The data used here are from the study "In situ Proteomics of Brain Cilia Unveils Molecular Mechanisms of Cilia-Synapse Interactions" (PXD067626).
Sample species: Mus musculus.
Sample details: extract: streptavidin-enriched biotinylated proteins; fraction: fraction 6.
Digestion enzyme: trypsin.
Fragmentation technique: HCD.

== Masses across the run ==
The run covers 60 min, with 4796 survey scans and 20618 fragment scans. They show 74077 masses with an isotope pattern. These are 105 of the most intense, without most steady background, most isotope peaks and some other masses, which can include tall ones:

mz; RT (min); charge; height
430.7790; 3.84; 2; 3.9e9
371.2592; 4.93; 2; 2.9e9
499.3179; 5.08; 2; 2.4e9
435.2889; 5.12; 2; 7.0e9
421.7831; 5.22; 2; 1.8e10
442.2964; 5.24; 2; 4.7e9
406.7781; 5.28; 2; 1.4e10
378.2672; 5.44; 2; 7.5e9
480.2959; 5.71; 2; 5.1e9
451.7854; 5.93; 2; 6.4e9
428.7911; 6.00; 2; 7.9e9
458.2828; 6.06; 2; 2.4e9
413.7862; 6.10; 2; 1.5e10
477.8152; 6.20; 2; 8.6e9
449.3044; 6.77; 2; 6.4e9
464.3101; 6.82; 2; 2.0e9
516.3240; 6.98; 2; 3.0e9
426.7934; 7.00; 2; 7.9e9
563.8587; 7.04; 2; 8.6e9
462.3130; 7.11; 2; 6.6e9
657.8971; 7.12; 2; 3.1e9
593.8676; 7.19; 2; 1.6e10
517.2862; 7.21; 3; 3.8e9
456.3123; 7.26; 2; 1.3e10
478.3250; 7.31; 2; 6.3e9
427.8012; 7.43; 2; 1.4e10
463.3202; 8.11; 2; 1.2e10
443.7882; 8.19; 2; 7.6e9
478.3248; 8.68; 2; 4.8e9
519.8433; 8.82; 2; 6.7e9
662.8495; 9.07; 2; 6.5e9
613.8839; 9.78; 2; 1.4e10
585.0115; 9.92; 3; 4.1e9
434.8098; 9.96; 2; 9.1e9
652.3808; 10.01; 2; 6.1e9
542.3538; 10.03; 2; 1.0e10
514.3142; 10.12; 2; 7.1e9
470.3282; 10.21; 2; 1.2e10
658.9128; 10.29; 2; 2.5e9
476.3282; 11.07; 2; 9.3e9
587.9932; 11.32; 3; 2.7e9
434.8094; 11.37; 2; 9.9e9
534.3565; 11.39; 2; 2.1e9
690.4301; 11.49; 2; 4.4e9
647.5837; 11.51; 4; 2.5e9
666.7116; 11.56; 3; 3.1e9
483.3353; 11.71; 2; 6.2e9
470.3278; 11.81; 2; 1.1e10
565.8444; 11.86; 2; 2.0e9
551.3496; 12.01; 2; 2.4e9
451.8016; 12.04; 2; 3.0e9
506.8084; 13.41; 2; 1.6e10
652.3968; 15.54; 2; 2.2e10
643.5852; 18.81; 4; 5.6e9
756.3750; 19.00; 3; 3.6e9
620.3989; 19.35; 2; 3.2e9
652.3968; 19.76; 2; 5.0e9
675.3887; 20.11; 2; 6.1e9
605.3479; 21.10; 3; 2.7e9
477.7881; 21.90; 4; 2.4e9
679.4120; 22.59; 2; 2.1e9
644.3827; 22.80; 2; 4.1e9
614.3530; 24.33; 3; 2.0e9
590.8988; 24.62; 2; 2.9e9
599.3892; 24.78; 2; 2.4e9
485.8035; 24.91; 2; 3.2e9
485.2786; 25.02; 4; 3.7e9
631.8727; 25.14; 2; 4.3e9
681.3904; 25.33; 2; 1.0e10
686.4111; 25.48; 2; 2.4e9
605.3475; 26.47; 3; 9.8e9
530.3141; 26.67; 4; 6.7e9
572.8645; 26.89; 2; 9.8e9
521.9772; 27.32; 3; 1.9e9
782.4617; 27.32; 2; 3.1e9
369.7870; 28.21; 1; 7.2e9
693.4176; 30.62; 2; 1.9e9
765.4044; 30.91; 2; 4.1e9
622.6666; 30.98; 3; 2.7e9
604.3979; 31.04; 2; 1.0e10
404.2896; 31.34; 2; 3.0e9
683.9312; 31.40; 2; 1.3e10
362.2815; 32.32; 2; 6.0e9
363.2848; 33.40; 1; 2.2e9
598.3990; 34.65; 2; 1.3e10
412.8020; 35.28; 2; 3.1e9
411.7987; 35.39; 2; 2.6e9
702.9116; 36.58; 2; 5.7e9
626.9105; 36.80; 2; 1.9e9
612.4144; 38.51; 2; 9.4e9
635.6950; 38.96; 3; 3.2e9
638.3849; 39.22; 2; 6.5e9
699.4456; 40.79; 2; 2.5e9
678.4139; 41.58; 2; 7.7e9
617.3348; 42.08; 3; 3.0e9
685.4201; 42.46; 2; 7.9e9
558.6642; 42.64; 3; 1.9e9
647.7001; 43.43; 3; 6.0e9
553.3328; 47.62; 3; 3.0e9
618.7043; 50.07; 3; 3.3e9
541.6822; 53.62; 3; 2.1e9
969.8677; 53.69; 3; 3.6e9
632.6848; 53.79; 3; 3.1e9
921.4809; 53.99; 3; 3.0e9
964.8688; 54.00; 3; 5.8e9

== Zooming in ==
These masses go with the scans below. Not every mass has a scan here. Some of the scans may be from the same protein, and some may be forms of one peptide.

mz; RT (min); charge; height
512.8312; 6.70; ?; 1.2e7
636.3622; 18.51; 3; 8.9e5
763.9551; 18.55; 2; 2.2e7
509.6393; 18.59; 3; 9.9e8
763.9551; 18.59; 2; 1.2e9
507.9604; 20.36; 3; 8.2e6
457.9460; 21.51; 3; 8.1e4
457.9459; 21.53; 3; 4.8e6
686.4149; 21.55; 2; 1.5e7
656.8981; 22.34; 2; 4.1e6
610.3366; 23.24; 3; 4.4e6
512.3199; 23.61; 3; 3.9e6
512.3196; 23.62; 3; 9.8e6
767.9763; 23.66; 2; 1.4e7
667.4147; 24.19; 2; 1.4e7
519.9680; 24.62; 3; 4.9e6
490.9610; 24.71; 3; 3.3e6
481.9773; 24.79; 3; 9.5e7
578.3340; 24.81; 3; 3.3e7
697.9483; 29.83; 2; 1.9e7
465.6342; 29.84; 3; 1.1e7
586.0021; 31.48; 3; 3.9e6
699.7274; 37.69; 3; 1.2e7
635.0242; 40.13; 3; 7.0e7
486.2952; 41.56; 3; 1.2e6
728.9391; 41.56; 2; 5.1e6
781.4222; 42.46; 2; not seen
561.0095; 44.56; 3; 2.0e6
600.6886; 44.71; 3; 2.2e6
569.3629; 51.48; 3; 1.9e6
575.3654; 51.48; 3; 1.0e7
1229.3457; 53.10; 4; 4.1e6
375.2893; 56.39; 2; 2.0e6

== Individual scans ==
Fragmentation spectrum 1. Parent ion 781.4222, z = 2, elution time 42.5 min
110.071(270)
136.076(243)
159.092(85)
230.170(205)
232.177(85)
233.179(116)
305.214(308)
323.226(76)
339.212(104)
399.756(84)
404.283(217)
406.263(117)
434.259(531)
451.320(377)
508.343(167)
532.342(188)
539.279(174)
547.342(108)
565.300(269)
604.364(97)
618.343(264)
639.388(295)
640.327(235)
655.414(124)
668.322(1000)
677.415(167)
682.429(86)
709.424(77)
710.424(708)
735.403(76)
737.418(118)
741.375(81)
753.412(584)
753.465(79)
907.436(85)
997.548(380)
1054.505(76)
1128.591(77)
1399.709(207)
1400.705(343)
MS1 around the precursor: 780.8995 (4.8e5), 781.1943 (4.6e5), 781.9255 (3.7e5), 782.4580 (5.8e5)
Annotation: 305.214 [whole tag] | 406.263 [a1] | 434.259 [b1] | 451.320 [y1] | 508.343 [y2] | 565.300 [b2] | 655.414 [y3] | 907.436 [b5] | 997.548 [y6] | 1054.505 [b6] | 1128.591 [y7]
Candidate peptides: {"[TMTpro]-EMPNMFGK[TMTpro]": "very strong"}
Protein: EH domain-containing protein 4 (Ehd4, Q9EQP2)

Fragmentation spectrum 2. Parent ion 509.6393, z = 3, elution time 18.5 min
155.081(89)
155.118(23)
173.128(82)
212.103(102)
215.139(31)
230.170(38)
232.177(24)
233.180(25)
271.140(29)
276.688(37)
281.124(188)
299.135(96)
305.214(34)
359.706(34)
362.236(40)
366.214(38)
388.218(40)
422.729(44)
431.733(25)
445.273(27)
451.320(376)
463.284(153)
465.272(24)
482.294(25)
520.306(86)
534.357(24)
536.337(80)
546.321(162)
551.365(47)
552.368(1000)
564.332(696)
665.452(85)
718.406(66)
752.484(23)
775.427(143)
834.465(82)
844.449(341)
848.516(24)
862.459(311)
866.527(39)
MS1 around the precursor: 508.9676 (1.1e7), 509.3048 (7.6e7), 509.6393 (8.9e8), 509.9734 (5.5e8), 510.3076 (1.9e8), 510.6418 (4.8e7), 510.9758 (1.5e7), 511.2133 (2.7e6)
Annotation: 215.139 [int IT] | 276.688 [y2^2] | 305.214 [whole tag] | 451.320 [y1] | 520.306 [a3] | 534.357 [y2-18] | 552.368 [y2] | 665.452 [y3] | 752.484 [y4] | 775.427 [b5] | 834.465 [a6] | 844.449 [b6-18] | 848.516 [y5-18] | 862.459 [b6] | 866.527 [y5]
Candidate peptides: {"[TMTpro]-AGDLNSITK[TMTpro]": "very strong"}
Protein: A-kinase anchor protein 6 (Akap6, Q2VEB4)

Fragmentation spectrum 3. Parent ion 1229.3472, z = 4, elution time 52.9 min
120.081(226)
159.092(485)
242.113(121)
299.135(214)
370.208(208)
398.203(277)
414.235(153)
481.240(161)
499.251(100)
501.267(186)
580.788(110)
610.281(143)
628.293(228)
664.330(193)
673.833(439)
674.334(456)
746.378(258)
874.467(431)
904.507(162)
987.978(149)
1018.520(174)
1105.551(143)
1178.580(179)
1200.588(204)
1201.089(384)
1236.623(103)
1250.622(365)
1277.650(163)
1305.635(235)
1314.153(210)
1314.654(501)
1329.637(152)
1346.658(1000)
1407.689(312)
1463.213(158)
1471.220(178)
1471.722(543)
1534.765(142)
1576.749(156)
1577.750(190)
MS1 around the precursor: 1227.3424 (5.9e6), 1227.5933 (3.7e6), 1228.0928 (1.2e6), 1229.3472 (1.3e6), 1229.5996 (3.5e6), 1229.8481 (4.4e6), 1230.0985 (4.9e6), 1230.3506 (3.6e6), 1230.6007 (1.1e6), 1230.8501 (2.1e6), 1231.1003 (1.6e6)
Annotation: 120.081 [imm F] | 159.092 [imm W] | 874.467 [b13^2] | 1178.580 [b18^2] | 1577.750 [b26^2]
Candidate peptides: {"[TMTpro]-EWLHFGSSSAEVIHNYGHGGYGLTIHWGC[Carbamidomethyl]AMEAAN[Deamidated]LFGK[TMTpro] via the M+1 peak": "very weak", "[TMTpro]-M[Oxidation]VSIFSSGDSSISFNAC[Carbamidomethyl]FTQMYFVHAATAVETGLLLAMAFDR via the M+1 peak": "very weak", "[TMTpro]-EWLHFGSSSAEVIHNYGHGGYGLTIHWGC[Carbamidomethyl]AMEAANLFGK[TMTpro] via the M+2 peak": "very weak", "[TMTpro]-EWLHFGSSSAEVIHN[Deamidated]YGHGGYGLTIHWGC[Carbamidomethyl]AMEAANLFGK[TMTpro] via the M+1 peak": "very weak"}
Protein: D-amino-acid oxidase (Dao, P18894), if the peptide is right

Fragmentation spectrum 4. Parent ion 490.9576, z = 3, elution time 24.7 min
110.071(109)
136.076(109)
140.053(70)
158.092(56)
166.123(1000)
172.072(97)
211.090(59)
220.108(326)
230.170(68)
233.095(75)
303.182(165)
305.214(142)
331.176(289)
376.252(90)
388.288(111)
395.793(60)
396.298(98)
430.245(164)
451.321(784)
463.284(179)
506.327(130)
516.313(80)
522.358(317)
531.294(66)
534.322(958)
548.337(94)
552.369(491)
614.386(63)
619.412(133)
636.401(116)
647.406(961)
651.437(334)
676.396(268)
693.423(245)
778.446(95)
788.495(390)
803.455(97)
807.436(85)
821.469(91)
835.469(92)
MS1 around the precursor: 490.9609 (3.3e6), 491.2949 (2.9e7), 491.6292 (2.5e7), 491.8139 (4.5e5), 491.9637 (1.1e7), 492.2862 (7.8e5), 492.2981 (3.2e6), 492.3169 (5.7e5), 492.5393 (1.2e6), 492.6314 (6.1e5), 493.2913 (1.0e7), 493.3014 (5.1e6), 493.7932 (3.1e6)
Annotation: 172.072 [int GN] | 305.214 [whole tag] | 376.252 [b1] | 451.321 [y1] | 463.284 [b2] | 506.327 [a3] | 516.313 [b3-18] | 522.358 [y2] | 534.322 [b3] | 619.412 [a4] | 636.401 [y3] | 647.406 [b4] | 676.396 [y4-17] | 693.423 [y4] | 778.446 [b5] | 807.436 [y5-17] | 835.469 [b6]
Candidate peptides: {"[TMTpro]-ASAIMGNAK[TMTpro]": "very strong"}
Protein: Hemoglobin subunit beta-1 (Hbb-b1, P02088) (or a close relative)

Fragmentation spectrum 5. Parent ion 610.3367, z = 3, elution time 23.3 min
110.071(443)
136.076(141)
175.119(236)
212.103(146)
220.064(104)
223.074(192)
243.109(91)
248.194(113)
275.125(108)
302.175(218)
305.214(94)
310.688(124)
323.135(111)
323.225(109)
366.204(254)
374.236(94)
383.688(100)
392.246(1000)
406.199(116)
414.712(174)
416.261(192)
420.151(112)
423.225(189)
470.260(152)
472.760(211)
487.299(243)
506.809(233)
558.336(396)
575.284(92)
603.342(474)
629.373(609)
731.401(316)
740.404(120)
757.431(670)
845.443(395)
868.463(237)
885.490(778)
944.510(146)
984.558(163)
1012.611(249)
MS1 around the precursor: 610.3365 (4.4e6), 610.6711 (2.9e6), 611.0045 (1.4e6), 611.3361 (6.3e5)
Annotation: 175.119 [y1] | 212.103 [int PN] | 243.109 [int NQ] | 305.214 [whole tag] | 392.246 [b1] | 416.261 [y4] | 487.299 [y5] | 558.336 [y6] | 603.342 [b3] | 629.373 [y7] | 731.401 [b4] | 740.404 [y8-17] | 757.431 [y8] | 845.443 [b5] | 868.463 [y9-17] | 885.490 [y9] | 944.510 [b6] | 984.558 [y10]
Candidate peptides: {"[TMTpro]-SPNQNVQQAAAGALR": "very strong"}
Protein: Plakophilin-1 (Pkp1, P97350)

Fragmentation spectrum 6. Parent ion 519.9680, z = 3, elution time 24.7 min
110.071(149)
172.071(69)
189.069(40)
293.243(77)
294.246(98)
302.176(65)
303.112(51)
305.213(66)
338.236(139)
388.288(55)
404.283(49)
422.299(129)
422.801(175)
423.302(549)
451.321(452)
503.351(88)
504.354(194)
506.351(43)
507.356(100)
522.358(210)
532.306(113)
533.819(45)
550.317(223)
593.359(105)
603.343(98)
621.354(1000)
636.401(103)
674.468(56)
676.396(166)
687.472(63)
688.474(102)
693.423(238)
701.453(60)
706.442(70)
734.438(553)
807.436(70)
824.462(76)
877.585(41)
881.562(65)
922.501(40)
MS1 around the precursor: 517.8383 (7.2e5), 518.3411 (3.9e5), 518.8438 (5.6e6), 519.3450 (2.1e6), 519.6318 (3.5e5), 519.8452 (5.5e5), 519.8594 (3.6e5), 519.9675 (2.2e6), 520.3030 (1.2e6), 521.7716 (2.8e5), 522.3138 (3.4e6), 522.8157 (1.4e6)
Compared with scan 4, the neutral mass is about 87.03 Da heavier. The peaks in common include scan 4's y1, y2, y3 and y4. Moved by the same mass: scan 4's b2 to 550.317 (b3 here), b3 to 621.354 (b4 here), b4 to 734.438 (b5 here), b6 to 922.501 (b7 here).
Annotation: 172.071 [int GN] | 189.069 [int MG] | 303.112 [int MGN] | 305.213 [whole tag] | 451.321 [y1] | 522.358 [y2] | 532.306 [b3-18] | 550.317 [b3] | 593.359 [a4] | 603.343 [b4-18] | 621.354 [b4] | 636.401 [y3] | 676.396 [y4-17] | 693.423 [y4] | 706.442 [a5] | 734.438 [b5] | 807.436 [y5-17] | 824.462 [y5] | 922.501 [b7]
Candidate peptides: {"[TMTpro]-SASAIMGNAK[TMTpro]": "very strong"}
Protein: Hemoglobin subunit beta-1 (Hbb-b1, P02088) (or a close relative)

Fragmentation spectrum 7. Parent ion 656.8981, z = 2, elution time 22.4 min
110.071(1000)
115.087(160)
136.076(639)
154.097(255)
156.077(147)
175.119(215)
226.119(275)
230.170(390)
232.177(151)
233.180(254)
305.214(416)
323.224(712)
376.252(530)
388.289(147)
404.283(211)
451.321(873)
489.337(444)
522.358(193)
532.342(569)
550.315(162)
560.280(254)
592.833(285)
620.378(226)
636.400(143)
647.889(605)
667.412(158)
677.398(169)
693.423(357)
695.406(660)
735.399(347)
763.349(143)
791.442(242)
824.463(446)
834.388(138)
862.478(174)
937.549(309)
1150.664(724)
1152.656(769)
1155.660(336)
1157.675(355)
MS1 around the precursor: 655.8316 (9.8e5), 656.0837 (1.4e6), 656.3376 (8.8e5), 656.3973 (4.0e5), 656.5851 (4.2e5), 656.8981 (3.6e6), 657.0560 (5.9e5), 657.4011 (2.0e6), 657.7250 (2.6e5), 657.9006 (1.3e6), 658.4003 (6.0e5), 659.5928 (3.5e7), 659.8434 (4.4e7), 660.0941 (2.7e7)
Relative to scan 4, this peptide measures about 158.07 Da lighter. Recurring here: scan 4's b1, y1, y2, y3 and y4. Shifted by that mass: scan 4's b4 to 489.337 (b2 here), b5 to 620.378 (b3 here), b6 to 677.398 (b4 here).
Annotation: 305.214 [whole tag] | 376.252 [b1] | 451.321 [y1] | 489.337 [b2] | 522.358 [y2] | 620.378 [b3] | 636.400 [y3] | 647.889 [precursor-18^2] | 677.398 [b4] | 693.423 [y4] | 791.442 [b5] | 824.463 [y5] | 862.478 [b6] | 937.549 [y6]
Candidate peptides: {"[TMTpro]-AIMGNAK[TMTpro]": "very strong"}
Protein: Hemoglobin subunit beta-1 (Hbb-b1, P02088) (or a close relative)

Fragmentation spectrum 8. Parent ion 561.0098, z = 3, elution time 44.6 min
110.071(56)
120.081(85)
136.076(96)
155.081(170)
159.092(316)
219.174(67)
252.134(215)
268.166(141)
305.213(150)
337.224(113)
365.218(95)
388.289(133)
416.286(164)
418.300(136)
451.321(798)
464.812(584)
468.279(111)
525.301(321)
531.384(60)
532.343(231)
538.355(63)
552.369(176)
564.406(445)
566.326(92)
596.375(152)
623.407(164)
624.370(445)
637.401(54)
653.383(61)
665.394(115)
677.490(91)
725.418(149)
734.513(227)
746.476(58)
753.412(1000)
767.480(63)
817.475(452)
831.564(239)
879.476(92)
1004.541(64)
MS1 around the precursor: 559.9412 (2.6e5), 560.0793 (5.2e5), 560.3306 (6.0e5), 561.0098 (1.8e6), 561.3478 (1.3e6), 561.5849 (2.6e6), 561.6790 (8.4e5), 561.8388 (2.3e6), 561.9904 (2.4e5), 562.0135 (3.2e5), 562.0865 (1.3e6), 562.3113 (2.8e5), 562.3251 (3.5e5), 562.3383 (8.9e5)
Annotation: 136.076 [imm Y] | 155.081 [int PG] | 252.134 [int PPG] | 268.166 [int PGL] | 305.213 [whole tag] | 365.218 [int PPGL] | 416.286 [y5^2] | 451.321 [y1] | 464.812 [y6^2] | 468.279 [b1] | 525.301 [b2] | 564.406 [y2] | 596.375 [a3] | 624.370 [b3] | 677.490 [y3] | 725.418 [a4] | 734.513 [y4] | 753.412 [b4] | 831.564 [y5] | 1004.541 [b7]
Candidate peptides: {"[TMTpro]-YGVEPPGLIK[TMTpro]": "very strong"}
Protein: Growth arrest-specific protein 2 (Gas2, P11862)

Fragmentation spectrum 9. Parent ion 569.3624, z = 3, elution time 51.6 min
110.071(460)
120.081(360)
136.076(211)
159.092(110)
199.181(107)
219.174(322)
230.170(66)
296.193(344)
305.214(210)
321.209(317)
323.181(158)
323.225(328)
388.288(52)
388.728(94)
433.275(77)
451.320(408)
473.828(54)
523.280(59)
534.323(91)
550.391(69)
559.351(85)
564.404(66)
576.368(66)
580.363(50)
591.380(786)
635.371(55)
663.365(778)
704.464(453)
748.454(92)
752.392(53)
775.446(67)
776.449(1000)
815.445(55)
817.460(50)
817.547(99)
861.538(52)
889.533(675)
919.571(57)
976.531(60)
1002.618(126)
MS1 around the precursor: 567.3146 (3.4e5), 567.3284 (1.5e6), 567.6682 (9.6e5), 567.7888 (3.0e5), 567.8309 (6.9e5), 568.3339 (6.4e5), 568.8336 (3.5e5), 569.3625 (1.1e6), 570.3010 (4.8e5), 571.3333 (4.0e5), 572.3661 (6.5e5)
Annotation: 296.193 [y3^2] | 305.214 [whole tag] | 433.275 [b1] | 451.320 [y1] | 534.323 [b2] | 591.380 [y3] | 635.371 [a3] | 663.365 [b3] | 704.464 [y4] | 748.454 [a4] | 776.449 [b4] | 817.547 [y5] | 861.538 [a5] | 889.533 [b5] | 1002.618 [b6]
Candidate peptides: {"[TMTpro]-QTELLLLGT[Dehydrated]K[TMTpro]": "strong"}
Protein: Peroxisomal sarcosine oxidase (Pipox, Q9D826)

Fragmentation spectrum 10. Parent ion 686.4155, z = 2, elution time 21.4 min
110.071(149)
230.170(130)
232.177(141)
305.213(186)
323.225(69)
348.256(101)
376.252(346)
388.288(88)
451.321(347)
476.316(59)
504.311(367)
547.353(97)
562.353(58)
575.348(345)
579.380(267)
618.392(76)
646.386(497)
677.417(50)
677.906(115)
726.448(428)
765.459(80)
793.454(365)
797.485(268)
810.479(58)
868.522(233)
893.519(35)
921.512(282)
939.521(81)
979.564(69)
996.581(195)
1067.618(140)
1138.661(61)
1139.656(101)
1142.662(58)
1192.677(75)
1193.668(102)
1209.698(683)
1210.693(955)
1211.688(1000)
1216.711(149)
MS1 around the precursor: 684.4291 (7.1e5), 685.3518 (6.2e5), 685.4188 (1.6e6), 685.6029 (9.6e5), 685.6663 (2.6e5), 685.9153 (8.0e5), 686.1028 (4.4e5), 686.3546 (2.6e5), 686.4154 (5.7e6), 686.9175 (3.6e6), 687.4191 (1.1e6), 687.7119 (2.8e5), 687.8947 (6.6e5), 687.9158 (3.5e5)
Annotation: 305.213 [whole tag] | 348.256 [a1] | 376.252 [b1] | 451.321 [y1] | 476.316 [a2] | 504.311 [b2] | 547.353 [a3] | 562.353 [y2-17] | 575.348 [b3] | 579.380 [y2] | 618.392 [a4] | 646.386 [b4] | 677.417 [precursor-18^2] | 677.906 [precursor-17^2] | 726.448 [y3] | 765.459 [a5] | 793.454 [b5] | 797.485 [y4] | 868.522 [y5] | 893.519 [a6] | 921.512 [b6] | 996.581 [y6]
Candidate peptides: {"[TMTpro]-AQAAFQK[TMTpro]": "very strong"}
Protein: Hemoglobin subunit beta-1 (Hbb-b1, P02088) (or a close relative)

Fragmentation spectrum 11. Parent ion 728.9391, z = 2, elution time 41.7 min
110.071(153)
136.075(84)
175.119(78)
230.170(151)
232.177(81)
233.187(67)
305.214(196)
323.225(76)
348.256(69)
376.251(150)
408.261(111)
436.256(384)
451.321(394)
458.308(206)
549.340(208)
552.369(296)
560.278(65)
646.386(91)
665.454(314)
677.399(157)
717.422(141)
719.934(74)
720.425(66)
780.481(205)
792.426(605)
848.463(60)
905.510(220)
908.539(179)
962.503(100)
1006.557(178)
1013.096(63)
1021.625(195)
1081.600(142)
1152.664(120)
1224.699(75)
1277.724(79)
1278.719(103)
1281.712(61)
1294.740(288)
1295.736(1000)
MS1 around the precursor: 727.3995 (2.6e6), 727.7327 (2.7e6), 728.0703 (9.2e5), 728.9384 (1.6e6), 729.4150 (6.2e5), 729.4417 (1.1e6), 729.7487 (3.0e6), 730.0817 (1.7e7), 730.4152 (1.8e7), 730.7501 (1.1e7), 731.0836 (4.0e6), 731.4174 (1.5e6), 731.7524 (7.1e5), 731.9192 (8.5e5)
Annotation: 305.214 [whole tag] | 408.261 [a1] | 436.256 [b1] | 451.321 [y1] | 549.340 [b2] | 552.369 [y2] | 665.454 [y3] | 677.399 [b3] | 719.934 [precursor-18^2] | 720.425 [precursor-17^2] | 780.481 [y4] | 792.426 [b4] | 905.510 [b5] | 908.539 [y5] | 1006.557 [b6] | 1021.625 [y6]
Candidate peptides: {"[TMTpro]-MLQDLTK[TMTpro]": "very strong"}
Protein: Glutamine-dependent NAD(+) synthetase (Nadsyn1, Q711T7)

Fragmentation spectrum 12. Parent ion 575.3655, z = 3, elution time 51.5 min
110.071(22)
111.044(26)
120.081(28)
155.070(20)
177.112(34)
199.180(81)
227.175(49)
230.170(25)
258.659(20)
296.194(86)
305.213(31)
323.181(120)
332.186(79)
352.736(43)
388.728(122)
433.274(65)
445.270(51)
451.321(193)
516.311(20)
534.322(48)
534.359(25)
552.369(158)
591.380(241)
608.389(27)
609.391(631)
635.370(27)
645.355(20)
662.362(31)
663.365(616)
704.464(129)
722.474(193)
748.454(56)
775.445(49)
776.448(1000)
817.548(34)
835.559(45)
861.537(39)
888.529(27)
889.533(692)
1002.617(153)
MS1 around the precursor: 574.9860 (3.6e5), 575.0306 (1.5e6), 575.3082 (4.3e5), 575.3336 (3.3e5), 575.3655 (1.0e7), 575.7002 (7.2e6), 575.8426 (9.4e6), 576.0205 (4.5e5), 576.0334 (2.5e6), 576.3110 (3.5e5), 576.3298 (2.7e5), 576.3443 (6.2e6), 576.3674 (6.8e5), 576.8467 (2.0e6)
Compared with scan 9, the neutral mass is about 18.01 Da heavier. Recurring here: that scan's b1, b2, b3, b4, b5, b6 and y1. Shifted by that mass: that scan's y3 to 609.391, y4 to 722.474, y5 to 835.559.
Annotation: 199.180 [int LL-28] | 227.175 [int LL] | 296.194 [y3-18^2] | 305.213 [whole tag] | 352.736 [y4-18^2] | 433.274 [b1] | 451.321 [y1] | 516.311 [b2-18] | 534.322 [b2] | 534.359 [y2-18] | 552.369 [y2] | 591.380 [y3-18] | 609.391 [y3] | 635.370 [a3] | 645.355 [b3-18] | 663.365 [b3] | 704.464 [y4-18] | 722.474 [y4] | 748.454 [a4] | 776.448 [b4] | 817.548 [y5-18] | 835.559 [y5] | 861.537 [a5] | 889.533 [b5] | 1002.617 [b6]
Candidate peptides: {"[TMTpro]-QTELLLLGTK[TMTpro]": "very strong"}
Protein: Peroxisomal sarcosine oxidase (Pipox, Q9D826)

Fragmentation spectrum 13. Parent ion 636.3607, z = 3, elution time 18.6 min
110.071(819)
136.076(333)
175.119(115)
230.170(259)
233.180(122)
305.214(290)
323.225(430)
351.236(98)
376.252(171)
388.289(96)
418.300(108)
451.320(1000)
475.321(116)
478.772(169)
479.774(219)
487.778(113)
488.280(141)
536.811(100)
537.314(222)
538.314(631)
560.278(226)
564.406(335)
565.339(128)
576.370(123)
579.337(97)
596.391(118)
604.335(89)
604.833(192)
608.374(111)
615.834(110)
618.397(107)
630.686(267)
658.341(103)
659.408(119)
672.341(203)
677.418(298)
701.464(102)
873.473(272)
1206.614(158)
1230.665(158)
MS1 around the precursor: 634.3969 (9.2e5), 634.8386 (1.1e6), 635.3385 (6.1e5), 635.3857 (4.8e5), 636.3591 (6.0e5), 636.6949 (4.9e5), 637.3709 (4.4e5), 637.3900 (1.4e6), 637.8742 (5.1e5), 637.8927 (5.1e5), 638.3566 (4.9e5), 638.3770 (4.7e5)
Annotation: 110.071 [imm H] | 305.214 [whole tag] | 351.236 [y3^2] | 376.252 [b1] | 451.320 [y1] | 475.321 [b2] | 564.406 [y2] | 576.370 [b3] | 615.834 [y8^2] | 630.686 [precursor-17^3] | 659.408 [b4-18] | 672.341 [b10^2] | 677.418 [b4] | 701.464 [y3] | 1206.614 [b9] | 1230.665 [y8]
Candidate peptides: {"[TMTpro]-AVTTPTC[Carbamidomethyl]GNHIK[TMTpro]": "very strong"}
Protein: Coronin-7 (Coro7, Q9D2V7)

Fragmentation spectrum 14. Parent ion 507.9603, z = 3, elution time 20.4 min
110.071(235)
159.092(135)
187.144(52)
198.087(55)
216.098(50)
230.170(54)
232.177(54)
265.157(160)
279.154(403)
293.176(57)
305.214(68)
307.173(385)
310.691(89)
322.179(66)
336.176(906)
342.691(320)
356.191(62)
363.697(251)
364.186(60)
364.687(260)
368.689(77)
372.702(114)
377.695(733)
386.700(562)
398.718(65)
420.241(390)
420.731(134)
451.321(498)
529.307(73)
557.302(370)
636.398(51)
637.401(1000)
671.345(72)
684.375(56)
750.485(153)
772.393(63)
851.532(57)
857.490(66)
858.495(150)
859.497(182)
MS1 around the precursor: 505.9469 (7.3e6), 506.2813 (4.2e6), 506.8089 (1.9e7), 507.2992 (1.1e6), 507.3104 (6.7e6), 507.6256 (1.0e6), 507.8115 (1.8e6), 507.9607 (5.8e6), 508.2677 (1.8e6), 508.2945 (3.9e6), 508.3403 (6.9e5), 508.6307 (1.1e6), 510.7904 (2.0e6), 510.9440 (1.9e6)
Annotation: 110.071 [imm H] | 159.092 [imm W] | 198.087 [int NT-18] | 216.098 [int NT] | 279.154 [b2^2] | 305.214 [whole tag] | 310.691 [y2-17^2] | 336.176 [b3^2] | 377.695 [b4-18^2] | 386.700 [b4^2] | 420.241 [b1] | 451.321 [y1] | 529.307 [a2] | 557.302 [b2] | 637.401 [y2] | 671.345 [b3] | 750.485 [y3] | 772.393 [b4] | 851.532 [y4]
Candidate peptides: {"[TMTpro]-DHNTIWK[TMTpro]": "very strong"}
Protein: D-amino-acid oxidase (Dao, P18894)

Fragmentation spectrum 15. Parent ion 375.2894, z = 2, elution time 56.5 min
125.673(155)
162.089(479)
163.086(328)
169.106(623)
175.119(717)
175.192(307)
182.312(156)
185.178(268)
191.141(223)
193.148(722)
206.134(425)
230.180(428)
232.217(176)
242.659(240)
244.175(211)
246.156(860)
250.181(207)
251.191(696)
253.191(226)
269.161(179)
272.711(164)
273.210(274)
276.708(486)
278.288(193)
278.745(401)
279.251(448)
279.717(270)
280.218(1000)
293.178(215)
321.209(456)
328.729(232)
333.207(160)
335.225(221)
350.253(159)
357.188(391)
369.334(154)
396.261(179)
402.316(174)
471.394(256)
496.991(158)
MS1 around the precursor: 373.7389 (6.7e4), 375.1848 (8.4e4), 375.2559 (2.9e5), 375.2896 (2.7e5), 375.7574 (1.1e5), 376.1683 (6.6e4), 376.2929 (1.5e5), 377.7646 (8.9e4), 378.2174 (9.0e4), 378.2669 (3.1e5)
Annotation: none made
Candidate peptides: unidentified

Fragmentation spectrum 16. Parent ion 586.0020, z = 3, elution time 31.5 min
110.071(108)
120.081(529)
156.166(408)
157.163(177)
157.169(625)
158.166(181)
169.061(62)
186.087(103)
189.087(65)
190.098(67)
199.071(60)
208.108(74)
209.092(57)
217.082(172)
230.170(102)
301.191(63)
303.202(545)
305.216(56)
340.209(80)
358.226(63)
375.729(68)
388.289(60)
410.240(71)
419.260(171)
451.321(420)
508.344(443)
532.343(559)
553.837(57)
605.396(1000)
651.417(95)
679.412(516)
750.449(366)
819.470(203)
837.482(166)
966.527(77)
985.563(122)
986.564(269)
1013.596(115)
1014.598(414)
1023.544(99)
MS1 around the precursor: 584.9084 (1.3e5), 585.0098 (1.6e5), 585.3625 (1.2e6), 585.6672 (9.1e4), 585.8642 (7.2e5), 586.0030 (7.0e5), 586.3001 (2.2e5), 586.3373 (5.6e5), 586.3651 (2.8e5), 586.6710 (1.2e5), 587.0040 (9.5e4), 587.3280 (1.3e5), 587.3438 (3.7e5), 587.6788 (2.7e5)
Annotation: 120.081 [imm F] | 186.087 [int GQ] | 189.087 [int SE-28] | 199.071 [int SE-18] | 217.082 [int SE] | 303.202 [y3^2] | 305.216 [whole tag] | 419.260 [b1] | 451.321 [y1] | 508.344 [y2] | 532.343 [b2] | 605.396 [y3] | 651.417 [a3] | 679.412 [b3] | 750.449 [b4] | 819.470 [b5-18] | 837.482 [b5] | 966.527 [b6] | 1023.544 [b7]
Candidate peptides: {"[TMTpro]-NLFASEGQPGK[TMTpro]": "very strong"}
Protein: Ester hydrolase C11orf54 homolog (Q91V76)

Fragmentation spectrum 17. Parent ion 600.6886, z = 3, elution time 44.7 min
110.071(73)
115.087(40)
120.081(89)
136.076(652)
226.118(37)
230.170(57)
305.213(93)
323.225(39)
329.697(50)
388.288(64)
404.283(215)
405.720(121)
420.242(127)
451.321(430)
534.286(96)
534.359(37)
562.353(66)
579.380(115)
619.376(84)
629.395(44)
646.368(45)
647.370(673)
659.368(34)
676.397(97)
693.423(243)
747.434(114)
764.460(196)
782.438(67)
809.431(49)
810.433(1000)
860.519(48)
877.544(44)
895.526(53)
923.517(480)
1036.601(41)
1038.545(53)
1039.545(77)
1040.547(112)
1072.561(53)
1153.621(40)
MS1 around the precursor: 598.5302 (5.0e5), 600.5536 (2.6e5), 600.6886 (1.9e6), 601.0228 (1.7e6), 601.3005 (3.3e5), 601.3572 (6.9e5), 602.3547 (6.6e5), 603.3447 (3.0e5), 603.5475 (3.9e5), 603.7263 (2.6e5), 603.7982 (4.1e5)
Annotation: 136.076 [imm Y] | 305.213 [whole tag] | 420.242 [b1] | 451.321 [y1] | 534.286 [b3] | 562.353 [y2-17] | 579.380 [y2] | 619.376 [a4] | 647.370 [b4] | 676.397 [y3-17] | 693.423 [y3] | 747.434 [y4-17] | 764.460 [y4] | 782.438 [a5] | 810.433 [b5] | 860.519 [y5-17] | 877.544 [y5] | 895.526 [a6] | 923.517 [b6] | 1036.601 [b7]
Candidate peptides: {"[TMTpro]-N[Deamidated]GGIYLLANQK[TMTpro]": "very strong"}
Protein: Glutamine-dependent NAD(+) synthetase (Nadsyn1, Q711T7)

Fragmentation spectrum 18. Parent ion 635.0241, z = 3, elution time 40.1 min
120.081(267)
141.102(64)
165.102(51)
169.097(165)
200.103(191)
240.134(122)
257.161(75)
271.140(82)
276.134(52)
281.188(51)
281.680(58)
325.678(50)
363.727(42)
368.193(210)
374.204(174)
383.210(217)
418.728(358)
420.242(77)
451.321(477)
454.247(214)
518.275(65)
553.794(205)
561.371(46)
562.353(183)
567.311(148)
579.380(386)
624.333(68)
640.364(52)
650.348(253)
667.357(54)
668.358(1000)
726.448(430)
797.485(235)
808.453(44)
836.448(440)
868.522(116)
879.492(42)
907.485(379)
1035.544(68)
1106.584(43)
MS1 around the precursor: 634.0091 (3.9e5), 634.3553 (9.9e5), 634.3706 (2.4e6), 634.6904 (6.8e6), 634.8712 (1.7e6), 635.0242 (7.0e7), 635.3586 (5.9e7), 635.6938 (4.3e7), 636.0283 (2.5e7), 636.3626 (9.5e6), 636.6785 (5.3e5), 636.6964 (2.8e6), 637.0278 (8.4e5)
Compared with scan 10, the neutral mass is about 531.23 Da heavier. Shared peaks include scan 10's y1, y2, y3, y4 and y5. Moved by the same mass: scan 10's b1 to 907.485 (b6 here), b2 to 1035.544 (b7 here), b3 to 1106.584 (b8 here).
Annotation: 120.081 [imm F] | 141.102 [int PA-28] | 169.097 [int PA] | 200.103 [int AQ] | 240.134 [int PAA] | 271.140 [int AAQ] | 276.134 [int FQ] | 281.680 [y2-17^2] | 363.727 [y3^2] | 368.193 [int PAAQ] | 420.242 [b1] | 451.321 [y1] | 561.371 [y2-18] | 562.353 [y2-17] | 567.311 [b2] | 579.380 [y2] | 640.364 [a3] | 650.348 [b3-18] | 668.358 [b3] | 726.448 [y3] | 797.485 [y4] | 808.453 [a5] | 836.448 [b5] | 868.522 [y5] | 879.492 [a6] | 907.485 [b6] | 1035.544 [b7] | 1106.584 [b8]
Candidate peptides: {"[TMTpro]-DFTPAAQAAFQK[TMTpro]": "very strong"}
Protein: Hemoglobin subunit beta-1 (Hbb-b1, P02088) (or a close relative)

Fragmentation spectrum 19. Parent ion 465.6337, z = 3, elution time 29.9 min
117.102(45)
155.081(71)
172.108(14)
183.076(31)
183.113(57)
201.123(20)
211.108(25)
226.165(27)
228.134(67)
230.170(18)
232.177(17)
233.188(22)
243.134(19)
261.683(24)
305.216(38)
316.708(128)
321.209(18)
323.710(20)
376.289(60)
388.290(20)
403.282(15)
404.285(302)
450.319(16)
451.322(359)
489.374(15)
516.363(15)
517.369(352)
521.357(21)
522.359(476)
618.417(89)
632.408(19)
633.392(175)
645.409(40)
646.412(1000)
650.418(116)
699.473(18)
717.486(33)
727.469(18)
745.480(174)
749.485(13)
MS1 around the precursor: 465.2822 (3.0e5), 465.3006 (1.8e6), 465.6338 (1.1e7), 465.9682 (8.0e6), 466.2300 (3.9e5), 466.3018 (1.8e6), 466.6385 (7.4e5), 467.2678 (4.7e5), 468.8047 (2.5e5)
Annotation: 226.165 [y1^2] | 228.134 [int VQ] | 243.134 [int IE] | 261.683 [y2^2] | 305.216 [whole tag] | 376.289 [a1] | 404.285 [b1] | 451.322 [y1] | 489.374 [a2] | 517.369 [b2] | 522.359 [y2] | 618.417 [a3] | 632.408 [y3-18] | 633.392 [y3-17] | 646.412 [b3] | 650.418 [y3] | 717.486 [a4] | 727.469 [b4-18] | 745.480 [b4] | 749.485 [y4]
Candidate peptides: {"[TMTpro]-VIEVQAK[TMTpro]": "very strong"}
Protein: Ester hydrolase C11orf54 homolog (Q91V76)

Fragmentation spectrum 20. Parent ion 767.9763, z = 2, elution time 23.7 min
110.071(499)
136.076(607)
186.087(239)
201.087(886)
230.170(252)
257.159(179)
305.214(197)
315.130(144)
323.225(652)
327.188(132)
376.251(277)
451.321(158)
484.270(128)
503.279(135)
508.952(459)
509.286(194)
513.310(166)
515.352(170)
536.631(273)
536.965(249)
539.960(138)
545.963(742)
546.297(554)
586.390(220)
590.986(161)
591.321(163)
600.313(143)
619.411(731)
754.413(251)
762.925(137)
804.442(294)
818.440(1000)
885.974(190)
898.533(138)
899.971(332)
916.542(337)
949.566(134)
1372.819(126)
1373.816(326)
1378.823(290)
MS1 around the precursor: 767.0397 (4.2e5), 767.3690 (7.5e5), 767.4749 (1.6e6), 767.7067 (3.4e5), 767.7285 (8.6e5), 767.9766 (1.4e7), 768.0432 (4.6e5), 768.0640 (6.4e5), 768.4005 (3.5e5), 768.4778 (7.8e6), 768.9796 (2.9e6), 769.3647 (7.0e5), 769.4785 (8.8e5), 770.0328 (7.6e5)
Annotation: 305.214 [whole tag] | 451.321 [y1] | 515.352 [b2] | 586.390 [b3] | 619.411 [y3] | 898.533 [b6-18] | 916.542 [b6] | 949.566 [y6]
Candidate peptides: {"[TMTpro]-PLATTQPAK[TMTpro]": "strong"}
Protein: Microtubule-associated protein 4 (Map4, P27546)

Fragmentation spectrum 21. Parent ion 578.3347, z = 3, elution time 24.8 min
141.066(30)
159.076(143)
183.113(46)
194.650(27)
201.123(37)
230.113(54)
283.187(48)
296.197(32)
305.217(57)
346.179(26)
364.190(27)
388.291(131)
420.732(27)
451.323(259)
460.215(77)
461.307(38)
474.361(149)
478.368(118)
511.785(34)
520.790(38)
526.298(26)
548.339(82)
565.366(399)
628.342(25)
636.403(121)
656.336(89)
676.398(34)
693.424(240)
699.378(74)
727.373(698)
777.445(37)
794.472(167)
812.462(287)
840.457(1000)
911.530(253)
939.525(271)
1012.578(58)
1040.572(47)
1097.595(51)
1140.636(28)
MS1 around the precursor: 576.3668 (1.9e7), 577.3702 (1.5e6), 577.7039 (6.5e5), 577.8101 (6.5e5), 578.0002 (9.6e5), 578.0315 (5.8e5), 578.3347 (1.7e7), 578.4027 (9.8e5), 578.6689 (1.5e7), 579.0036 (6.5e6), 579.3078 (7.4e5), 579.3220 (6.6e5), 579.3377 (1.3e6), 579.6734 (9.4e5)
Annotation: 141.066 [int TG-18] | 159.076 [int TG] | 183.113 [int VT-18] | 201.123 [int VT] | 230.113 [int TGA] | 283.187 [y2^2] | 305.217 [whole tag] | 364.190 [b7^2] | 420.732 [b8^2] | 451.323 [y1] | 460.215 [b4] | 511.785 [b10-18^2] | 520.790 [b10^2] | 548.339 [y2-17] | 565.366 [y2] | 628.342 [a6] | 636.403 [y3] | 656.336 [b6] | 676.398 [y4-17] | 693.424 [y4] | 699.378 [a7] | 727.373 [b7] | 777.445 [y5-17] | 794.472 [y5] | 812.462 [a8] | 840.457 [b8] | 911.530 [a9] | 939.525 [b9] | 1012.578 [a10] | 1040.572 [b10] | 1097.595 [b11]
Candidate peptides: {"[Acetyl]-SSSRPVALVTGANK[TMTpro]": "very strong"}
Protein: Carbonyl reductase [NADPH] 1 (Cbr1, P48758)

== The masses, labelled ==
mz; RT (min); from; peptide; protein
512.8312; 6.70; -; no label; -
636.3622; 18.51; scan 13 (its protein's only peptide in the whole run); [TMTpro]-AVTTPTC[Carbamidomethyl]GNHIK[TMTpro]; Coro7 (rests on one peptide)
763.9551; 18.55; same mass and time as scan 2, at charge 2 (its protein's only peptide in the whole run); [TMTpro]-AGDLNSITK[TMTpro]; Akap6 (rests on one peptide)
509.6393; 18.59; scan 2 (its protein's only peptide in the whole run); [TMTpro]-AGDLNSITK[TMTpro]; Akap6 (rests on one peptide)
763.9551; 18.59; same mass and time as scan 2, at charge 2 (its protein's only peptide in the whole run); [TMTpro]-AGDLNSITK[TMTpro]; Akap6 (rests on one peptide)
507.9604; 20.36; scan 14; [TMTpro]-DHNTIWK[TMTpro]; Dao
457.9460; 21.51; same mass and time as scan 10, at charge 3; [TMTpro]-AQAAFQK[TMTpro]; Hbb-b1 (or a close relative)
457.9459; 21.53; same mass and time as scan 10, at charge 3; [TMTpro]-AQAAFQK[TMTpro]; Hbb-b1 (or a close relative)
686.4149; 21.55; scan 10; [TMTpro]-AQAAFQK[TMTpro]; Hbb-b1 (or a close relative)
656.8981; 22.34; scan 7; [TMTpro]-AIMGNAK[TMTpro]; Hbb-b1 (or a close relative)
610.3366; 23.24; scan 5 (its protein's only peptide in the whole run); [TMTpro]-SPNQNVQQAAAGALR; Pkp1 (rests on one peptide)
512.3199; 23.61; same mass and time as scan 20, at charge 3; [TMTpro]-PLATTQPAK[TMTpro]; Map4
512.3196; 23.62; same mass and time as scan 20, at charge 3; [TMTpro]-PLATTQPAK[TMTpro]; Map4
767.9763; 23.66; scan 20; [TMTpro]-PLATTQPAK[TMTpro]; Map4
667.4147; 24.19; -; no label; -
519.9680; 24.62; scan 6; [TMTpro]-SASAIMGNAK[TMTpro]; Hbb-b1 (or a close relative)
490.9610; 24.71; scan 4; [TMTpro]-ASAIMGNAK[TMTpro]; Hbb-b1 (or a close relative)
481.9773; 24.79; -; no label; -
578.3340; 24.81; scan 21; [Acetyl]-SSSRPVALVTGANK[TMTpro]; Cbr1
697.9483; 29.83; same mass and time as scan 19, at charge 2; [TMTpro]-VIEVQAK[TMTpro]; Ester hydrolase C11orf54 homolog (Q91V76)
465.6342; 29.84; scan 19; [TMTpro]-VIEVQAK[TMTpro]; Ester hydrolase C11orf54 homolog (Q91V76)
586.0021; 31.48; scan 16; [TMTpro]-NLFASEGQPGK[TMTpro]; Ester hydrolase C11orf54 homolog (Q91V76)
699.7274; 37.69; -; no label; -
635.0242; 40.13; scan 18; [TMTpro]-DFTPAAQAAFQK[TMTpro]; Hbb-b1 (or a close relative)
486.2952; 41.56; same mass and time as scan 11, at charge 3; [TMTpro]-MLQDLTK[TMTpro]; Nadsyn1
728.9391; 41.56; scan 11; [TMTpro]-MLQDLTK[TMTpro]; Nadsyn1
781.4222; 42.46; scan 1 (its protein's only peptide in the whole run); [TMTpro]-EMPNMFGK[TMTpro]; Ehd4 (rests on one peptide)
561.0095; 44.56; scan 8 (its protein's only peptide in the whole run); [TMTpro]-YGVEPPGLIK[TMTpro]; Gas2 (rests on one peptide)
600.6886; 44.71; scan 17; [TMTpro]-N[Deamidated]GGIYLLANQK[TMTpro]; Nadsyn1
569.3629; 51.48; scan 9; [TMTpro]-QTELLLLGT[Dehydrated]K[TMTpro]; Pipox
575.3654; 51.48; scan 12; [TMTpro]-QTELLLLGTK[TMTpro]; Pipox
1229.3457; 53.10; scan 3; [TMTpro]-EWLHFGSSSAEVIHNYGHGGYGLTIHWGC[Carbamidomethyl]AMEAAN[Deamidated]LFGK[TMTpro] via the M+1 peak (only a guess); Dao, if the peptide is right
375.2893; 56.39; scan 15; no label; -

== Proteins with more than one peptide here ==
- Scans 4, 6, 7, 10 and 18: 5 peptides of Hemoglobin subunit beta-1 (Hbb-b1, P02088). These scans cover residues 51-60 and 122-133 of its 147 residues. 2 of the peptides could also come from a close relative.
- Scans 11 and 17: 2 peptides of Glutamine-dependent NAD(+) synthetase (Nadsyn1, Q711T7). These scans cover residues 146-152 and 223-233 of its 725 residues.
- Scans 16 and 19: 2 peptides of Ester hydrolase C11orf54 homolog (Q91V76). These scans cover residues 159-176 of its 315 residues.